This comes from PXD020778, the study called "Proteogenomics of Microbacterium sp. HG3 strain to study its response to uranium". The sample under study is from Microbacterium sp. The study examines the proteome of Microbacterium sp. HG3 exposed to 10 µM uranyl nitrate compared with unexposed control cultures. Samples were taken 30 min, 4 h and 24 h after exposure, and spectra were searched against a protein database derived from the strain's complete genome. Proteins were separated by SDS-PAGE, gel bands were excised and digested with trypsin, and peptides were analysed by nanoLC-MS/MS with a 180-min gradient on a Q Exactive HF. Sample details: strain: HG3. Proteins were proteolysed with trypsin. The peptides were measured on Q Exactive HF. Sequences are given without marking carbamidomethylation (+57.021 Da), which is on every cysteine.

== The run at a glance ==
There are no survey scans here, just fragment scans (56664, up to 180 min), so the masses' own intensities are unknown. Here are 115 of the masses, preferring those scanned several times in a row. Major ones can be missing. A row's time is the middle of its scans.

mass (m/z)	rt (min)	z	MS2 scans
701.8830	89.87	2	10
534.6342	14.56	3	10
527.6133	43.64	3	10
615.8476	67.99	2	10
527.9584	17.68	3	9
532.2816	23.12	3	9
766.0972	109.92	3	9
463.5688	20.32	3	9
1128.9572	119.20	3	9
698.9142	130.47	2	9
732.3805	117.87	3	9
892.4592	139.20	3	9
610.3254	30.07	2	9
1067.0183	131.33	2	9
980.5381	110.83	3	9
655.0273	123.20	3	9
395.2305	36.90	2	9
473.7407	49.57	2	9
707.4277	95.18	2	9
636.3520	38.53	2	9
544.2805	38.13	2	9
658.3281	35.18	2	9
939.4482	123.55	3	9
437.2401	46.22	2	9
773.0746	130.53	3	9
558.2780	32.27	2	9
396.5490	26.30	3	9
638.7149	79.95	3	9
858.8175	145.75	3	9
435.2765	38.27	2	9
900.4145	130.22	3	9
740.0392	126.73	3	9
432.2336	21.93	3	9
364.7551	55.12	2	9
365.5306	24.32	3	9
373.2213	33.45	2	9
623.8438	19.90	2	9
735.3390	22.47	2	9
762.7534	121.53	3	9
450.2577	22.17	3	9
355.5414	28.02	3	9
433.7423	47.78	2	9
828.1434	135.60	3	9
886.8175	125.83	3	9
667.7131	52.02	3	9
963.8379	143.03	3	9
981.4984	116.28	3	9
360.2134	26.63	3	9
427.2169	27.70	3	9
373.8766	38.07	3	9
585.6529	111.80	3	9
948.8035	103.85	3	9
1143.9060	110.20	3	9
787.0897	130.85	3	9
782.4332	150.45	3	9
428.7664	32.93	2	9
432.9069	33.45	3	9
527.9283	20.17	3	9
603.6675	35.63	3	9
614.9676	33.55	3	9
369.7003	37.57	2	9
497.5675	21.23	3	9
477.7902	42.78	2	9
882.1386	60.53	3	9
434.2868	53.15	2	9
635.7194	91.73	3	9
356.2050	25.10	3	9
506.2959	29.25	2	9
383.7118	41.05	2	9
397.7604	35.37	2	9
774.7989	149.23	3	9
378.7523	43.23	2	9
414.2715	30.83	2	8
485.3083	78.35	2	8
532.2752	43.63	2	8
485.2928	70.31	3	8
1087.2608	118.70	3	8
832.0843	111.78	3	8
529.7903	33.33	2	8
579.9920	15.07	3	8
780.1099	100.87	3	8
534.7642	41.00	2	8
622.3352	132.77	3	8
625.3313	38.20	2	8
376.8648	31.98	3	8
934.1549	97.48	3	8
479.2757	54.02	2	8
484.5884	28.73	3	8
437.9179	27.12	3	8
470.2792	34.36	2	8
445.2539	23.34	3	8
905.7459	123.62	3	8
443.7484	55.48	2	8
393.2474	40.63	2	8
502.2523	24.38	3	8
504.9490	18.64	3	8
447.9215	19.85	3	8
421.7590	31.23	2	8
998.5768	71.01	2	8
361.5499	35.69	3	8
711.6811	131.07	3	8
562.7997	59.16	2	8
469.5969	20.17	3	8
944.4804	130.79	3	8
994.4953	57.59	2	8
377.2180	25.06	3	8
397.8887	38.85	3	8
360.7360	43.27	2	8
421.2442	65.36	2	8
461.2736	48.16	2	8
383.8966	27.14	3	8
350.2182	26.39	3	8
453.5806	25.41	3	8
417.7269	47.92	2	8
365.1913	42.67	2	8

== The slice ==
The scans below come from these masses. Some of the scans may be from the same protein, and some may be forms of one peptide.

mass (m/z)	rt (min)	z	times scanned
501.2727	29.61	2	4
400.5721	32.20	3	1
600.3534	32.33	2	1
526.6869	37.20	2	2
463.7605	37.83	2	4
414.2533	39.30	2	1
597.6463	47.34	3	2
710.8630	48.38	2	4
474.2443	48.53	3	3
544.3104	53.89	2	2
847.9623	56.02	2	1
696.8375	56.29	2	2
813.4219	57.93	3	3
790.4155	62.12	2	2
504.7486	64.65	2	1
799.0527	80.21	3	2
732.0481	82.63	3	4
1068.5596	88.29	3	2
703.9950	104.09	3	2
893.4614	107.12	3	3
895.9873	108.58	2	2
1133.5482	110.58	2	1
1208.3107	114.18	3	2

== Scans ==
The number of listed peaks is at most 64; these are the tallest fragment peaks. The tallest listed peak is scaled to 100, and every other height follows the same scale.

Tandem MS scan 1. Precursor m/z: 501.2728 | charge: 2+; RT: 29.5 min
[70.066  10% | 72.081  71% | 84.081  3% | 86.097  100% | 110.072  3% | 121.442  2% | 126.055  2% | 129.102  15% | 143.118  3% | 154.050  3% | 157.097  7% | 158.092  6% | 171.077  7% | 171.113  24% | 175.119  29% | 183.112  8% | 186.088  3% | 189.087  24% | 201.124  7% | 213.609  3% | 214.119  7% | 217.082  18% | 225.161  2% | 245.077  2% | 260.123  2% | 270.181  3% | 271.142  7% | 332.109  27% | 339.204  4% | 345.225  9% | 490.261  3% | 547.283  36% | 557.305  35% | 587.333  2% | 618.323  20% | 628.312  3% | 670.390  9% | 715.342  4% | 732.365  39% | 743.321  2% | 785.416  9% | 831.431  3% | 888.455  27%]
Fragment matches: 175.119 -> y1 +R; 490.261 -> y4 +SLD; 547.283 -> y5 +G; 618.323 -> y6 +A; 732.365 -> y7 +N; 831.431 -> y8 +V; 888.455 -> y9 +G; 171.113 -> b2 +IG; 270.181 -> b3 +V; 158.092 -> y1-NH3; 715.342 -> y7-NH3; 143.118 -> a2; 129.102 -> internal GV-CO; 157.097 -> internal GV; 183.112 -> internal SL-H2O; 186.088 -> internal NA; 201.124 -> internal SL; 214.119 -> internal VN; 271.142 -> internal GVN; 72.081 -> imm. V; 86.097 -> imm. L/I
Ranked matches:
- IGVNAGSLDR: 99%
From: Flavodoxin-dependent (E)-4-hydroxy-3-methylbut-2-enyl-diphosphate synthase (ispG, A0ACD4B218, Microbacterium maritypicum)
Probable second peptide in the scan: SEDLPDAVR, charge 2, m/z 501.25; its peaks: 217.082 -> b2; 332.109 -> b3; 345.225 -> y3; 557.305 -> y5; 670.390 -> y6; 785.416 -> y7

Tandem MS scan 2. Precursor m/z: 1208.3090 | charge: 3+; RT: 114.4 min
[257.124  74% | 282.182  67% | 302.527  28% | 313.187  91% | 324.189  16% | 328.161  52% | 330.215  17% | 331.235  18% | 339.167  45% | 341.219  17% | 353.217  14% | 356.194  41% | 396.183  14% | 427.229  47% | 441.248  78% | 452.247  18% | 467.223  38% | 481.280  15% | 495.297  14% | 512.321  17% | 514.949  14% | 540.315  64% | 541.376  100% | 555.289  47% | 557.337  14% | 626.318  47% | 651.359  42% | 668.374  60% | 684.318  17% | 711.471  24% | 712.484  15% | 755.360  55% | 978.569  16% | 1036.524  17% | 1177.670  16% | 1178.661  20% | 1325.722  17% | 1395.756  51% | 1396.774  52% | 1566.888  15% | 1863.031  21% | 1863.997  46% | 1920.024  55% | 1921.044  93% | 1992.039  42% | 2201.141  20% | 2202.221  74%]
Fragment matches: 331.235 -> y3 +AIK; 541.376 -> y5 +PI; 711.471 -> y7 +GL; 1177.670 -> y11; 1395.756 -> y13 +AF; 1863.031 -> y18; 1920.024 -> y19 +G; 313.187 -> b3 +IAQ; 441.248 -> b4 +Q; 540.315 -> b5 +V; 668.374 -> b7 +GA; 1178.661 -> b13; 651.359 -> b7-NH3; 512.321 -> a5; 282.182 -> internal APL; 328.161 -> internal AQQ; 353.217 -> internal APLA; 356.194 -> internal QQV; 427.229 -> internal AQQV
Ranked matches:
- IAQQVGAPLAAGTDEPLAGPAEAVAFAEEHGLPIAIK: 90%

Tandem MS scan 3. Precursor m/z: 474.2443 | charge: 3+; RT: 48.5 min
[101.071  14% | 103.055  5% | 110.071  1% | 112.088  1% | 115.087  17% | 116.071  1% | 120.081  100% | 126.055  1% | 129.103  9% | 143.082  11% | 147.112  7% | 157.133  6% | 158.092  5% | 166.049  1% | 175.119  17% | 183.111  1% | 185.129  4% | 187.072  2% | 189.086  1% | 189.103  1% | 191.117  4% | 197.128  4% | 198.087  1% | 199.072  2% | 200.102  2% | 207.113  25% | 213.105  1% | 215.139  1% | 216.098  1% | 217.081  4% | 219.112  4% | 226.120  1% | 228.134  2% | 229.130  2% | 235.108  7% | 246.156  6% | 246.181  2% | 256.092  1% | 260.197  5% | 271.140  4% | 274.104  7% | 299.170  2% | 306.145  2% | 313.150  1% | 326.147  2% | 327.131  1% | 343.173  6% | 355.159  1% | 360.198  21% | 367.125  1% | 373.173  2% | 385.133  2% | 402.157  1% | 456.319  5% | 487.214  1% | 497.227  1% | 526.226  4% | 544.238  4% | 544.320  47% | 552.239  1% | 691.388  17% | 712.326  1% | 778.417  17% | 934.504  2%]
Fragment matches: 175.119 -> y1 +R; 246.156 -> y2 +A; 360.198 -> y3 +N; 544.320 -> y5 +AL; 691.388 -> y6 +F; 778.417 -> y7 +S; 934.504 -> y9 +GV; 143.082 -> b2 +AA; 271.140 -> b3 +Q; 487.214 -> b5 +SE; 544.238 -> b6 +G; 158.092 -> y1-NH3; 229.130 -> y2-NH3; 343.173 -> y3-NH3; 526.226 -> b6-H2O; 712.326 -> b8-H2O; 115.087 -> a2; 157.133 -> internal AL-CO; 185.129 -> internal AL; 187.072 -> internal EG; 189.086 -> internal SE-CO; 191.117 -> internal FA-CO; 198.087 -> internal QS-H2O; 199.072 -> internal SE-H2O; 200.102 -> internal AQ; 207.113 -> internal SF-CO; 216.098 -> internal QS; 217.081 -> internal SE; 219.112 -> internal FA; 228.134 -> internal LN; 235.108 -> internal SF; 256.092 -> internal SEG-H2O; 274.104 -> internal SEG; 299.170 -> internal ALN; 306.145 -> internal SFA; 373.173 -> internal SEGV; 101.071 -> imm. Q; 112.088 -> imm. R-NH3; 120.081 -> imm. F
Ranked matches:
- AAQSEGVSFALNAR: 99%

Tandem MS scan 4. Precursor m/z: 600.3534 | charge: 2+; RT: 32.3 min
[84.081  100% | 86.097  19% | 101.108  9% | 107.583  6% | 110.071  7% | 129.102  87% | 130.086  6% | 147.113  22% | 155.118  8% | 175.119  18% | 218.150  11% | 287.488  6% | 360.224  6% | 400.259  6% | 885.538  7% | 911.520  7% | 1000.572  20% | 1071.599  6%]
Fragment matches: 147.113 -> y1 +K; 218.150 -> y2 +A; 360.224 -> y4 +AA; 885.538 -> y9; 1000.572 -> y10 +D; 1071.599 -> y11 +A; 911.520 -> b9; 129.102 -> y1-H2O; 130.086 -> y1-NH3; 101.108 -> a1; 84.081 -> imm. K-NH3; 86.097 -> imm. L/I
Ranked matches:
- KADIELAVAAAK: 99%

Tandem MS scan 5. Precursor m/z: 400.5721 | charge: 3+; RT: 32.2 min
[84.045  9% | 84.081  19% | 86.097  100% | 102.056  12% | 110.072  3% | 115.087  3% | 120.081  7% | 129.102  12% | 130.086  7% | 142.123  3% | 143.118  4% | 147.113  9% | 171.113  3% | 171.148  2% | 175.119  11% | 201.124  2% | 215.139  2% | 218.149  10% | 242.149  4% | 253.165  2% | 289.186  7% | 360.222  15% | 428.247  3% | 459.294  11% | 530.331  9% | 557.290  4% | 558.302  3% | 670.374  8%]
Same neutral mass as scan 4, in a different charge state and at about the same time. Shared peaks include that scan's y1, y2 and y4.
Fragment matches: 147.113 -> y1 +K; 218.149 -> y2 +A; 289.186 -> y3 +A; 360.222 -> y4 +A; 459.294 -> y5 +V; 530.331 -> y6 +A; 428.247 -> b4; 557.290 -> b5 +E; 670.374 -> b6 +L; 129.102 -> y1-H2O; 130.086 -> y1-NH3; 201.124 -> y2-NH3; 143.118 -> internal AV-CO; 171.113 -> internal AV; 242.149 -> internal AVA; 84.045 -> imm. E-H2O; 84.081 -> imm. K-NH3; 86.097 -> imm. L/I; 102.056 -> imm. E
Ranked matches:
- KADIELAVAAAK: 99%

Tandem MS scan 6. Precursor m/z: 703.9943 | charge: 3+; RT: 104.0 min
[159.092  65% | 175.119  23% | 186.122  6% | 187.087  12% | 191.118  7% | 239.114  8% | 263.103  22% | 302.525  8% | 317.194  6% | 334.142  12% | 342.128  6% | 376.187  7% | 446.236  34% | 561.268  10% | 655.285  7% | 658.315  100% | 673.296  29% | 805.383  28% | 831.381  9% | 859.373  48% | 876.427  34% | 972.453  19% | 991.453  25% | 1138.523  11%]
Fragment matches: 175.119 -> y1 +R; 317.194 -> y3 +AA; 446.236 -> y4 +E; 561.268 -> y5 +D; 658.315 -> y6 +P; 805.383 -> y7 +F; 876.427 -> y8 +A; 991.453 -> y9 +D; 1138.523 -> y10 +F; 239.114 -> b2 +TH; 673.296 -> b6; 859.373 -> b7 +W; 972.453 -> b8 +I; 655.285 -> b6-H2O; 831.381 -> a7; 263.103 -> internal FD; 334.142 -> internal FDA; 342.128 -> internal PDE; 376.187 -> internal IFD; 159.092 -> imm. W
Ranked matches:
- THADTFWIFDAFPDEAAR: 99%
From: Antibiotic biosynthesis monooxygenase (MLI01_32030, A0A4Y4B999, Microbacterium maritypicum)

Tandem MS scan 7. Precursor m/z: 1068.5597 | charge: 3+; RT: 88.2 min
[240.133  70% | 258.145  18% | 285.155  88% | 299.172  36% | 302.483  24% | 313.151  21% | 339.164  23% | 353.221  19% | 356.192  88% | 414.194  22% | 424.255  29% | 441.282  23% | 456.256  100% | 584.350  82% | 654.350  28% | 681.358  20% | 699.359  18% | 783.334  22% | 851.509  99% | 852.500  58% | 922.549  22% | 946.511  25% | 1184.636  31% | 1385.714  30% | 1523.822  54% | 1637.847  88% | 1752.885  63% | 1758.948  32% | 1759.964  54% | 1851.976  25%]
Fragment matches: 456.256 -> y4; 584.350 -> y5 +K; 851.509 -> y8 +PAV; 922.549 -> y9 +A; 1184.636 -> y11 +DF; 1523.822 -> y14 +PEI; 1637.847 -> y16 +GG; 1752.885 -> y17 +D; 1851.976 -> y18 +V; 299.172 -> b3 +ALN; 356.192 -> b4 +G; 699.359 -> b7 +LET; 339.164 -> b4-NH3; 681.358 -> b7-H2O; 240.133 -> internal APA; 285.155 -> internal LNG; 414.194 -> internal NGLE
Ranked matches:
- ALNGLETPDAGTIVVDGGPEIDFAPAVKPSPR: 90%

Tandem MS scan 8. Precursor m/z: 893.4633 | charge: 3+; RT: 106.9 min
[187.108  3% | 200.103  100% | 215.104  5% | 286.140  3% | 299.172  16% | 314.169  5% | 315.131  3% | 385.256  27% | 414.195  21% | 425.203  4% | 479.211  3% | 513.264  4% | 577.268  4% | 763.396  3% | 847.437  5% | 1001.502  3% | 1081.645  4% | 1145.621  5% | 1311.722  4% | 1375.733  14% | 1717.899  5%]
Fragment matches: 385.256 -> y3 +PLR; 847.437 -> y7; 1145.621 -> y10 +GLK; 1375.733 -> y12 +TE; 1717.899 -> y15 +ENV; 200.103 -> b2 +AQ; 299.172 -> b3 +V; 414.195 -> b4 +D; 513.264 -> b5 +V; 1081.645 -> y10-CH4SO; 1311.722 -> y12-CH4SO; 187.108 -> internal VD-CO; 215.104 -> internal VD; 314.169 -> internal VDV; 315.131 -> internal AEN; 479.211 -> internal DVYT
Ranked matches:
- AQVDVYTLAENVTEGLKDM[Oxidation]TVPLR: 90%
From: Flavodoxin-dependent (E)-4-hydroxy-3-methylbut-2-enyl-diphosphate synthase (ispG, A0ACD4B218, Microbacterium maritypicum)

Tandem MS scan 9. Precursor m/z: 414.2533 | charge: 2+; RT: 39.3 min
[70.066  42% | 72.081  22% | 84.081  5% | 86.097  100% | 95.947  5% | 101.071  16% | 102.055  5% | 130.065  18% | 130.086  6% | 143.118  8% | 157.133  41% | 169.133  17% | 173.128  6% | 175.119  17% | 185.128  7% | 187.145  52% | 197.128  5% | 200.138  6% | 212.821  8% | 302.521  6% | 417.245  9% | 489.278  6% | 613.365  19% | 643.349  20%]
Fragment matches: 175.119 -> y1 +R; 417.245 -> y3 +LE; 613.365 -> y5 +PV; 197.128 -> b2-H2O; 187.145 -> a2; 70.066 -> imm. P; 72.081 -> imm. V; 86.097 -> imm. L/I; 102.055 -> imm. E
Ranked matches:
- TIPVLER: 45%
- TLPVLER: 45%
From: Polyprenol-phosphate-mannose--protein mannosyltransferase (F6W70_04530, A0AAD3X3Q5, Microbacterium maritypicum)

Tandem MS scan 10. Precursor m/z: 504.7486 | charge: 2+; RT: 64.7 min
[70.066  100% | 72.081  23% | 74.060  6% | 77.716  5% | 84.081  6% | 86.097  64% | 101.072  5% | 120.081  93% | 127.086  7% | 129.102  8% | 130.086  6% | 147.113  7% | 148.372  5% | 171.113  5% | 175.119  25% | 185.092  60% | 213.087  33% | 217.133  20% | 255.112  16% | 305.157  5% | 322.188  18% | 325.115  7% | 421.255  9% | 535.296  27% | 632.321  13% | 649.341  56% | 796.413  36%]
Fragment matches: 175.119 -> y1 +R; 322.188 -> y2 +F; 421.255 -> y3 +V; 535.296 -> y4 +N; 649.341 -> y5 +N; 796.413 -> y6 +F; 213.087 -> b2 +DP; 305.157 -> y2-NH3; 185.092 -> a2; 70.066 -> imm. P; 72.081 -> imm. V; 120.081 -> imm. F
Ranked matches:
- DPFNNVFR: 99%
From: Uncharacterized protein (PWF71_17380, A0AAJ6AN85, Microbacterium maritypicum)

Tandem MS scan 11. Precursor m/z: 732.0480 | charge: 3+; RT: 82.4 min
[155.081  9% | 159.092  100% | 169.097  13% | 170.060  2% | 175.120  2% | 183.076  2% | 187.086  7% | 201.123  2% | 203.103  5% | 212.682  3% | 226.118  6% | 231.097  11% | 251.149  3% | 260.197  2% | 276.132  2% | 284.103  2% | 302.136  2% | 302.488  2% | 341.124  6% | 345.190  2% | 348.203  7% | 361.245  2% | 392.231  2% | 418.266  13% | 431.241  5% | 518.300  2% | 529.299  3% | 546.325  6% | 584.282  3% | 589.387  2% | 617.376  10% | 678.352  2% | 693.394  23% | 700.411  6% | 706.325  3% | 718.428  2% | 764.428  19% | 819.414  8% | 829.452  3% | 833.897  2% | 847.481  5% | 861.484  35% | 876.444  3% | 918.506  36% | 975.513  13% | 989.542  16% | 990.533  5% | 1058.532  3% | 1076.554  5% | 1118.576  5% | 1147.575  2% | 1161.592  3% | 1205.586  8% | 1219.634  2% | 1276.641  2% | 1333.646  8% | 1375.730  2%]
Fragment matches: 260.197 -> y2 +IK; 361.245 -> y3 +T; 418.266 -> y4 +G; 546.325 -> y5 +Q; 693.394 -> y6 +F; 764.428 -> y7 +A; 861.484 -> y8 +P; 431.241 -> y8²⁺; 918.506 -> y9 +G; 989.542 -> y10 +A; 1118.576 -> y11 +E; 1219.634 -> y12 +T; 1375.730 -> y14 +GV; 706.325 -> b6; 819.414 -> b7 +L; 876.444 -> b8 +G; 975.513 -> b9 +V; 1076.554 -> b10 +T; 1205.586 -> b11 +E; 1276.641 -> b12 +A; 1333.646 -> b13 +G; 201.123 -> y4-NH3²⁺; 529.299 -> y5-NH3; 341.124 -> b3-H2O; 1058.532 -> b10-H2O; 155.081 -> internal GP; 169.097 -> internal PA; 203.103 -> internal TE-CO; 226.118 -> internal AGP; 231.097 -> internal TE; 251.149 -> internal LH; 276.132 -> internal FQ; 302.136 -> internal TEA; 348.203 -> internal PLH; 617.376 -> internal PLHLGV; 159.092 -> imm. W
Ranked matches:
- GDWPLHLGVTEAGPAFQGTIK: 99%
From: Flavodoxin-dependent (E)-4-hydroxy-3-methylbut-2-enyl-diphosphate synthase (ispG, A0ACD4B218, Microbacterium maritypicum)

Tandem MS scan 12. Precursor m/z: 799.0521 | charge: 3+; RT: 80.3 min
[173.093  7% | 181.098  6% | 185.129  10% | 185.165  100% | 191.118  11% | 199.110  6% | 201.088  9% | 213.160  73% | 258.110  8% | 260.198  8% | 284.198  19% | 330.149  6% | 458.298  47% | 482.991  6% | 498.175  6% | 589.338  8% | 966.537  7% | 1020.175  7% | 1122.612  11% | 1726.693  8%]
Fragment matches: 260.198 -> y2 +LK; 458.298 -> y4 +PT; 589.338 -> y5 +M; 213.160 -> b2 +VL; 284.198 -> b3 +A; 185.165 -> a2; 173.093 -> internal AE-CO; 181.098 -> internal PT-H2O; 185.129 -> internal LA; 199.110 -> internal PT; 201.088 -> internal AE; 258.110 -> internal GEA; 330.149 -> internal MPT
Ranked matches:
- VLAEYDGDRALCGEAWMPTLK: 90%
From: Glycoside hydrolase family 13 protein (F6W70_11525, A0AAD3ZY46, Microbacterium maritypicum)

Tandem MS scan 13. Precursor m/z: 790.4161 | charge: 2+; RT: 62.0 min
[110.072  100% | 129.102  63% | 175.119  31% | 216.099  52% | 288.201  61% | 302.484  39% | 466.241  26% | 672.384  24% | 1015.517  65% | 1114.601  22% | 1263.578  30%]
Fragment matches: 175.119 -> y1 +R; 672.384 -> y5; 1015.517 -> y8 +DEV; 1114.601 -> y9 +V; 216.099 -> b2 +SQ; 466.241 -> b4 +IH; 110.072 -> imm. H
Ranked matches:
- SQIHVDEVPTIWR: 90%

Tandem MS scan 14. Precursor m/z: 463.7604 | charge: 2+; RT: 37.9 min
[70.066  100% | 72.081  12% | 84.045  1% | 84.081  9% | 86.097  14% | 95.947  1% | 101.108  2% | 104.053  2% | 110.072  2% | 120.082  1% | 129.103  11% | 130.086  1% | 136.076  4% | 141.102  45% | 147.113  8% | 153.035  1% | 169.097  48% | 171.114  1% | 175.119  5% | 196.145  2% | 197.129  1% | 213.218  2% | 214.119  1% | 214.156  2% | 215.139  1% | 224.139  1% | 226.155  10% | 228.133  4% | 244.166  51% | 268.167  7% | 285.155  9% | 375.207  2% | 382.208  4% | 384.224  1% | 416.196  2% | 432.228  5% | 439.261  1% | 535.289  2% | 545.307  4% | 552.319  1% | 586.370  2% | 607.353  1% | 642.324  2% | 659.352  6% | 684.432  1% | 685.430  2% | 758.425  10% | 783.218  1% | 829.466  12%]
Fragment matches: 147.113 -> y1 +K; 244.166 -> y2 +P; 375.207 -> y3 +M; 432.228 -> y4 +G; 545.307 -> y5 +L; 659.352 -> y6 +N; 758.425 -> y7 +V; 829.466 -> y8 +A; 169.097 -> b2 +PA; 268.167 -> b3 +V; 382.208 -> b4 +N; 552.319 -> b6 +LG; 129.103 -> y1-H2O; 130.086 -> y1-NH3; 226.155 -> y2-H2O; 642.324 -> y6-NH3; 535.289 -> b6-NH3; 141.102 -> a2; 171.114 -> internal AV; 214.119 -> internal VN; 228.133 -> internal NL; 285.155 -> internal AVN; 384.224 -> internal VNLG; 416.196 -> internal NLGM; 70.066 -> imm. P; 72.081 -> imm. V; 84.081 -> imm. K-NH3; 86.097 -> imm. L/I; 101.108 -> imm. K; 104.053 -> imm. M
Ranked matches:
- PAVNLGMPK: 99%
From: Flavodoxin-dependent (E)-4-hydroxy-3-methylbut-2-enyl-diphosphate synthase (ispG, A0ACD4B218, Microbacterium maritypicum)

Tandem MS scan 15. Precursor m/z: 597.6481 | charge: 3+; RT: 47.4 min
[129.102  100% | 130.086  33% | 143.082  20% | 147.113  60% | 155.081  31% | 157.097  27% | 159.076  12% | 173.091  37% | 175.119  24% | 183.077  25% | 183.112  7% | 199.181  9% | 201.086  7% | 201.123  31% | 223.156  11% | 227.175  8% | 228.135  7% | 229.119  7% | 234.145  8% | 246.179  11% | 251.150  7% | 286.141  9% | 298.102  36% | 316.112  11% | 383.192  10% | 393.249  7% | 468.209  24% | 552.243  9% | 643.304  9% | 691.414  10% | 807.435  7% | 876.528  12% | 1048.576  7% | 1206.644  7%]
Fragment matches: 147.113 -> y1 +K; 246.179 -> y2 +V; 393.249 -> y3 +F; 691.414 -> y6 +GQI; 876.528 -> y8 +GK; 1048.576 -> y10 +GN[Deamidated]; 1206.644 -> y12 +AS; 201.086 -> b2 +EA; 316.112 -> b3 +D; 643.304 -> b14²⁺; 129.102 -> y1-H2O; 130.086 -> y1-NH3; 183.077 -> b2-H2O; 298.102 -> b3-H2O; 468.209 -> b5-H2O; 173.091 -> a2; 157.097 -> internal GV; 159.076 -> internal AS; 201.123 -> internal DL-CO; 228.135 -> internal GVA; 229.119 -> internal DL; 286.141 -> internal DLG
Ranked matches:
- EADLGVASGN[Deamidated]GKGQIFVK: 95%
From: Flavodoxin-dependent (E)-4-hydroxy-3-methylbut-2-enyl-diphosphate synthase (ispG, A0ACD4B218, Microbacterium maritypicum)

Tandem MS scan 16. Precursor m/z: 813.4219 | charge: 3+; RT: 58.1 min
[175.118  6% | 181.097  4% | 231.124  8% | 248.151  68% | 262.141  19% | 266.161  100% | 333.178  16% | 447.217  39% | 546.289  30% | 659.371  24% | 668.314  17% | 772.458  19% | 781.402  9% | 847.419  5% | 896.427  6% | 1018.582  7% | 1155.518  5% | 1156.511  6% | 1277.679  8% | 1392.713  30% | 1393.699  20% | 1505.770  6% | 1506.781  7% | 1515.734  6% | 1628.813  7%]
Fragment matches: 262.141 -> y2 +DK; 333.178 -> y3 +A; 447.217 -> y4 +N; 546.289 -> y5 +V; 659.371 -> y6 +I; 772.458 -> y7 +I; 1018.582 -> y9 +FV; 1277.679 -> y12 +SGD; 1392.713 -> y13 +D; 1505.770 -> y14 +I; 266.161 -> b2 +HK; 248.151 -> b2-H2O; 668.314 -> internal PTFANH; 1506.781 -> y14 M+1
Ranked matches:
- HKPTFANHIDSGDFVIIVNADK: 99%

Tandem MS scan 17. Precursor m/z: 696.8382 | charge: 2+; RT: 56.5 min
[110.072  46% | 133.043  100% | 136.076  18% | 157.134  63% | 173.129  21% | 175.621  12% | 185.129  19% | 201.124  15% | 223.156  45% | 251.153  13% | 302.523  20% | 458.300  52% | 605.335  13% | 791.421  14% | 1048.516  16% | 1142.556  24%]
Fragment matches: 458.300 -> y4; 605.335 -> y5 +M[Oxidation]; 791.421 -> y6 +W; 1048.516 -> y9 +GEA; 185.129 -> b2 +AL; 157.134 -> a2; 133.043 -> imm. C(cam)
Ranked matches:
- ALCGEAWM[Oxidation]PTLK: 90%
From: Glycoside hydrolase family 13 protein (F6W70_11525, A0AAD3ZY46, Microbacterium maritypicum)

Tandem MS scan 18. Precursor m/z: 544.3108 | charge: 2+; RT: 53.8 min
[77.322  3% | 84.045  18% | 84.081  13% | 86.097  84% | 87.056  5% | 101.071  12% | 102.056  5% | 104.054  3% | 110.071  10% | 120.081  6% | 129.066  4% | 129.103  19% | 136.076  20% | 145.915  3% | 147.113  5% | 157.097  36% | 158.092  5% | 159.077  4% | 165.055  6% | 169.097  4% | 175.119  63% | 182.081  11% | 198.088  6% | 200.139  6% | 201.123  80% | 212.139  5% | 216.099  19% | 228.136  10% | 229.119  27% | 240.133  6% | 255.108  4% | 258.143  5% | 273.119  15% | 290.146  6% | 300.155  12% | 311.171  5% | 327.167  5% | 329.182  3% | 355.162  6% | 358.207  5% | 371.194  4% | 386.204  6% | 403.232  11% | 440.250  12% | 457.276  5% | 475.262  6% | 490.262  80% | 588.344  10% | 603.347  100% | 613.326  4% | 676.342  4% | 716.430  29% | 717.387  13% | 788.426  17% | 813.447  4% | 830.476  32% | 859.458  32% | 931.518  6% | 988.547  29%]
Fragment matches: 175.119 -> y1 +R; 290.146 -> y2 +D; 403.232 -> y3 +I; 490.262 -> y4 +S; 603.347 -> y5 +L; 716.430 -> y6 +L; 830.476 -> y7 +N; 931.518 -> y8 +T; 988.547 -> y9 +G; 157.097 -> b2 +VG; 258.143 -> b3 +T; 158.092 -> y1-NH3; 273.119 -> y2-NH3; 386.204 -> y3-NH3; 813.447 -> y7-NH3; 240.133 -> b3-H2O; 355.162 -> b4-NH3; 129.103 -> a2; 159.077 -> internal GT; 198.088 -> internal TN-H2O; 200.139 -> internal NL-CO; 201.123 -> internal LS; 216.099 -> internal TN; 228.136 -> internal NL; 229.119 -> internal ID; 311.171 -> internal TNL-H2O; 329.182 -> internal TNL; 86.097 -> imm. L/I; 87.056 -> imm. N
Ranked matches:
- VGTNLLSIDR: 99%
From: Methionine aminopeptidase (map_2, A0A4Y4B6L1, Microbacterium maritypicum)

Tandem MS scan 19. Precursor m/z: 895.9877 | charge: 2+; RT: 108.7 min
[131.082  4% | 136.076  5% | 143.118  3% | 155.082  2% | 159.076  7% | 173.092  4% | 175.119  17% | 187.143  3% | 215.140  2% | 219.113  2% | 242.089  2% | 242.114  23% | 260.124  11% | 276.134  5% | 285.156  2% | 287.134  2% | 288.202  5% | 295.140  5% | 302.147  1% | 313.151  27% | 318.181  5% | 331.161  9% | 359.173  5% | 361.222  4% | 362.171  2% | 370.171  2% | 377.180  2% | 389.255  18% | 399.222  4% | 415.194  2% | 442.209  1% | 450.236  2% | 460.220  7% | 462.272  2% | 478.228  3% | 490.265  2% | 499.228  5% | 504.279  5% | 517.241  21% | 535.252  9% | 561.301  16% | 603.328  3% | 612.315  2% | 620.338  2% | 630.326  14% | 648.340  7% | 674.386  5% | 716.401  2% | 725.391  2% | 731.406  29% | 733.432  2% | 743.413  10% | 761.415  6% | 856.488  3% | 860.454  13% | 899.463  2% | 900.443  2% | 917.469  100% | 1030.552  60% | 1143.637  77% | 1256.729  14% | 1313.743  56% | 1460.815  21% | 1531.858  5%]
Fragment matches: 175.119 -> y1 +R; 288.202 -> y2 +I; 389.255 -> y3 +T; 504.279 -> y4 +D; 561.301 -> y5 +G; 674.386 -> y6 +I; 731.406 -> y7 +G; 860.454 -> y8 +E; 917.469 -> y9 +G; 1030.552 -> y10 +L; 1143.637 -> y11 +L; 1256.729 -> y12 +I; 1313.743 -> y13 +G; 1460.815 -> y14 +F; 1531.858 -> y15 +A; 159.076 -> b2 +SA; 260.124 -> b3 +T; 331.161 -> b4 +A; 478.228 -> b5 +F; 535.252 -> b6 +G; 648.340 -> b7 +I; 761.415 -> b8 +L; 899.463 -> y9-H2O; 900.443 -> y9-NH3; 450.236 -> y9-H2O²⁺; 242.114 -> b3-H2O; 313.151 -> b4-H2O; 460.220 -> b5-H2O; 517.241 -> b6-H2O; 630.326 -> b7-H2O; 743.413 -> b8-H2O; 856.488 -> b9-H2O; 131.082 -> a2; 620.338 -> a7; 155.082 -> internal AT-H2O; 173.092 -> internal AT; 187.143 -> internal TI-CO; 215.140 -> internal TI; 219.113 -> internal AF; 276.134 -> internal AFG; 318.181 -> internal FGI; 377.180 -> internal TAFG
Ranked matches:
- SATAFGILLGEGIGDTIR: 99%
From: Flavodoxin-dependent (E)-4-hydroxy-3-methylbut-2-enyl-diphosphate synthase (ispG, A0ACD4B218, Microbacterium maritypicum)

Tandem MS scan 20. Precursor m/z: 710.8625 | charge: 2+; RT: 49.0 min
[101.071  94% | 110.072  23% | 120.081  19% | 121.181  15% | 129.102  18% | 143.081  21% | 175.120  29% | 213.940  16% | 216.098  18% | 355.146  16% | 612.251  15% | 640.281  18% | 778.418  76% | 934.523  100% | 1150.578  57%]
Same neutral mass as scan 3, in a different charge state. The peaks in common include scan 3's b2, y1, y7 and y9.
Fragment matches: 175.120 -> y1 +R; 778.418 -> y7; 934.523 -> y9 +GV; 1150.578 -> y11 +SE; 143.081 -> b2 +AA; 216.098 -> internal QS; 101.071 -> imm. Q; 120.081 -> imm. F
Ranked matches:
- AAQSEGVSFALNAR: 90%

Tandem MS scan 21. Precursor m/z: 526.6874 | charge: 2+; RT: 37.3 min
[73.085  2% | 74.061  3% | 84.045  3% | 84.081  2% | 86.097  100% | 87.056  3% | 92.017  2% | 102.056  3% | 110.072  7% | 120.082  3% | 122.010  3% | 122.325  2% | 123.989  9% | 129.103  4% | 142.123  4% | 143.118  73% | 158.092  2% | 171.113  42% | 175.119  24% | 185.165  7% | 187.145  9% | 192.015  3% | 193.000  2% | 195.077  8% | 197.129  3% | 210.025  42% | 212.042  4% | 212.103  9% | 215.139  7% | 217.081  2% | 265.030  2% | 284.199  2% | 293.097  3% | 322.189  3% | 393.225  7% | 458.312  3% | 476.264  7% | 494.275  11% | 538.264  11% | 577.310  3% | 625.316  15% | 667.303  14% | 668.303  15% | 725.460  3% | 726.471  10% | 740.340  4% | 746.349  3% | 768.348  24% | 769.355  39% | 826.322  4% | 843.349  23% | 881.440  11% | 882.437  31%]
Fragment matches: no ion series assigned
Ranked matches: no reliable match
A peptide near this m/z would explain some peaks: AVITESFER, charge 2, m/z 526.27; its peaks: 171.113 -> b2; 175.119 -> y1; 284.199 -> b3; 538.264 -> y4; 667.303 -> y5; 768.348 -> y6; 881.440 -> y7

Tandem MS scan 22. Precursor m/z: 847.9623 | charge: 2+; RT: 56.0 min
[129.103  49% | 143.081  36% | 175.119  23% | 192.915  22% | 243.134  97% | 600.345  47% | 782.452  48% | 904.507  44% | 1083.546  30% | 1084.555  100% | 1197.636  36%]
Fragment matches: 782.452 -> y7; 1083.546 -> y10 +GED; 243.134 -> b2 +EL; 129.103 -> y1-H2O; 1084.555 -> y10 M+1
Ranked matches:
- ELLAAIGEDPDRPGLK selected as M+1: 60%

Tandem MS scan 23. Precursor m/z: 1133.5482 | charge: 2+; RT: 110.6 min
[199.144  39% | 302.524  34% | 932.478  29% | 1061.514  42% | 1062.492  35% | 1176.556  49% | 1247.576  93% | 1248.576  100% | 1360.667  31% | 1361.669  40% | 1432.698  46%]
Fragment matches: 932.478 -> y8; 1061.514 -> y9 +E; 1176.556 -> y10 +D; 1247.576 -> y11 +A; 1360.667 -> y12 +L; 199.144 -> b2 +VV; 1248.576 -> y11 M+1; 1361.669 -> y12 M+1
Ranked matches:
- VVYDLDEALADEPDAVMMLR selected as M+1: 90%

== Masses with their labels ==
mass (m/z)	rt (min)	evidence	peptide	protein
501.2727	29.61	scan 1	IGVNAGSLDR	ispG
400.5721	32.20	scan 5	KADIELAVAAAK	-
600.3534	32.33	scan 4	KADIELAVAAAK	-
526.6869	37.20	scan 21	unknown	-
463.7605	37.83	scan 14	PAVNLGMPK	ispG
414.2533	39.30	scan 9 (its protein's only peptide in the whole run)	TIPVLER (I or L uncertain)	Polyprenol-phosphate-mannose--protein mannosyltransferase (A0AAD3X3Q5) (rests on one peptide)
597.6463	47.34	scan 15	EADLGVASGN[Deamidated]GKGQIFVK	ispG
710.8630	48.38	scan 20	AAQSEGVSFALNAR	-
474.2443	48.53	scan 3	AAQSEGVSFALNAR	-
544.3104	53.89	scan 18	VGTNLLSIDR	Methionine aminopeptidase (A0A4Y4B6L1)
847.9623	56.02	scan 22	ELLAAIGEDPDRPGLK selected as M+1 (uncertain)	-
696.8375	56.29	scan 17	ALCGEAWM[Oxidation]PTLK	Glycoside hydrolase family 13 protein (A0AAD3ZY46)
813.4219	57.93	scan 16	HKPTFANHIDSGDFVIIVNADK	-
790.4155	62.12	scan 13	SQIHVDEVPTIWR	-
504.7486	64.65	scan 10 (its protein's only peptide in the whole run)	DPFNNVFR	Uncharacterized protein (A0AAJ6AN85) (rests on one peptide)
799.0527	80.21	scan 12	VLAEYDGDRALCGEAWMPTLK	Glycoside hydrolase family 13 protein (A0AAD3ZY46)
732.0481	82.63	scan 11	GDWPLHLGVTEAGPAFQGTIK	ispG
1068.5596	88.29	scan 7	ALNGLETPDAGTIVVDGGPEIDFAPAVKPSPR	-
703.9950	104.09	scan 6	THADTFWIFDAFPDEAAR	Antibiotic biosynthesis monooxygenase (A0A4Y4B999)
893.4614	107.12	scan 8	AQVDVYTLAENVTEGLKDM[Oxidation]TVPLR	ispG
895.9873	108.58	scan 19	SATAFGILLGEGIGDTIR	ispG
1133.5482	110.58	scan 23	VVYDLDEALADEPDAVMMLR selected as M+1	-
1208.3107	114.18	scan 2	IAQQVGAPLAAGTDEPLAGPAEAVAFAEEHGLPIAIK	-

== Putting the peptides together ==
- Scans 1, 8, 11, 14, 15 and 19: 6 peptides of Flavodoxin-dependent (E)-4-hydroxy-3-methylbut-2-enyl-diphosphate synthase (ispG, A0ACD4B218, Microbacterium maritypicum). These scans cover residues 2-10, 144-153, 209-247, 286-309 and 325-342 of its 383 residues.
- Scans 12 and 17: 2 peptides of Glycoside hydrolase family 13 protein (F6W70_11525, A0AAD3ZY46, Microbacterium maritypicum). These scans cover residues 264-284 of its 556 residues.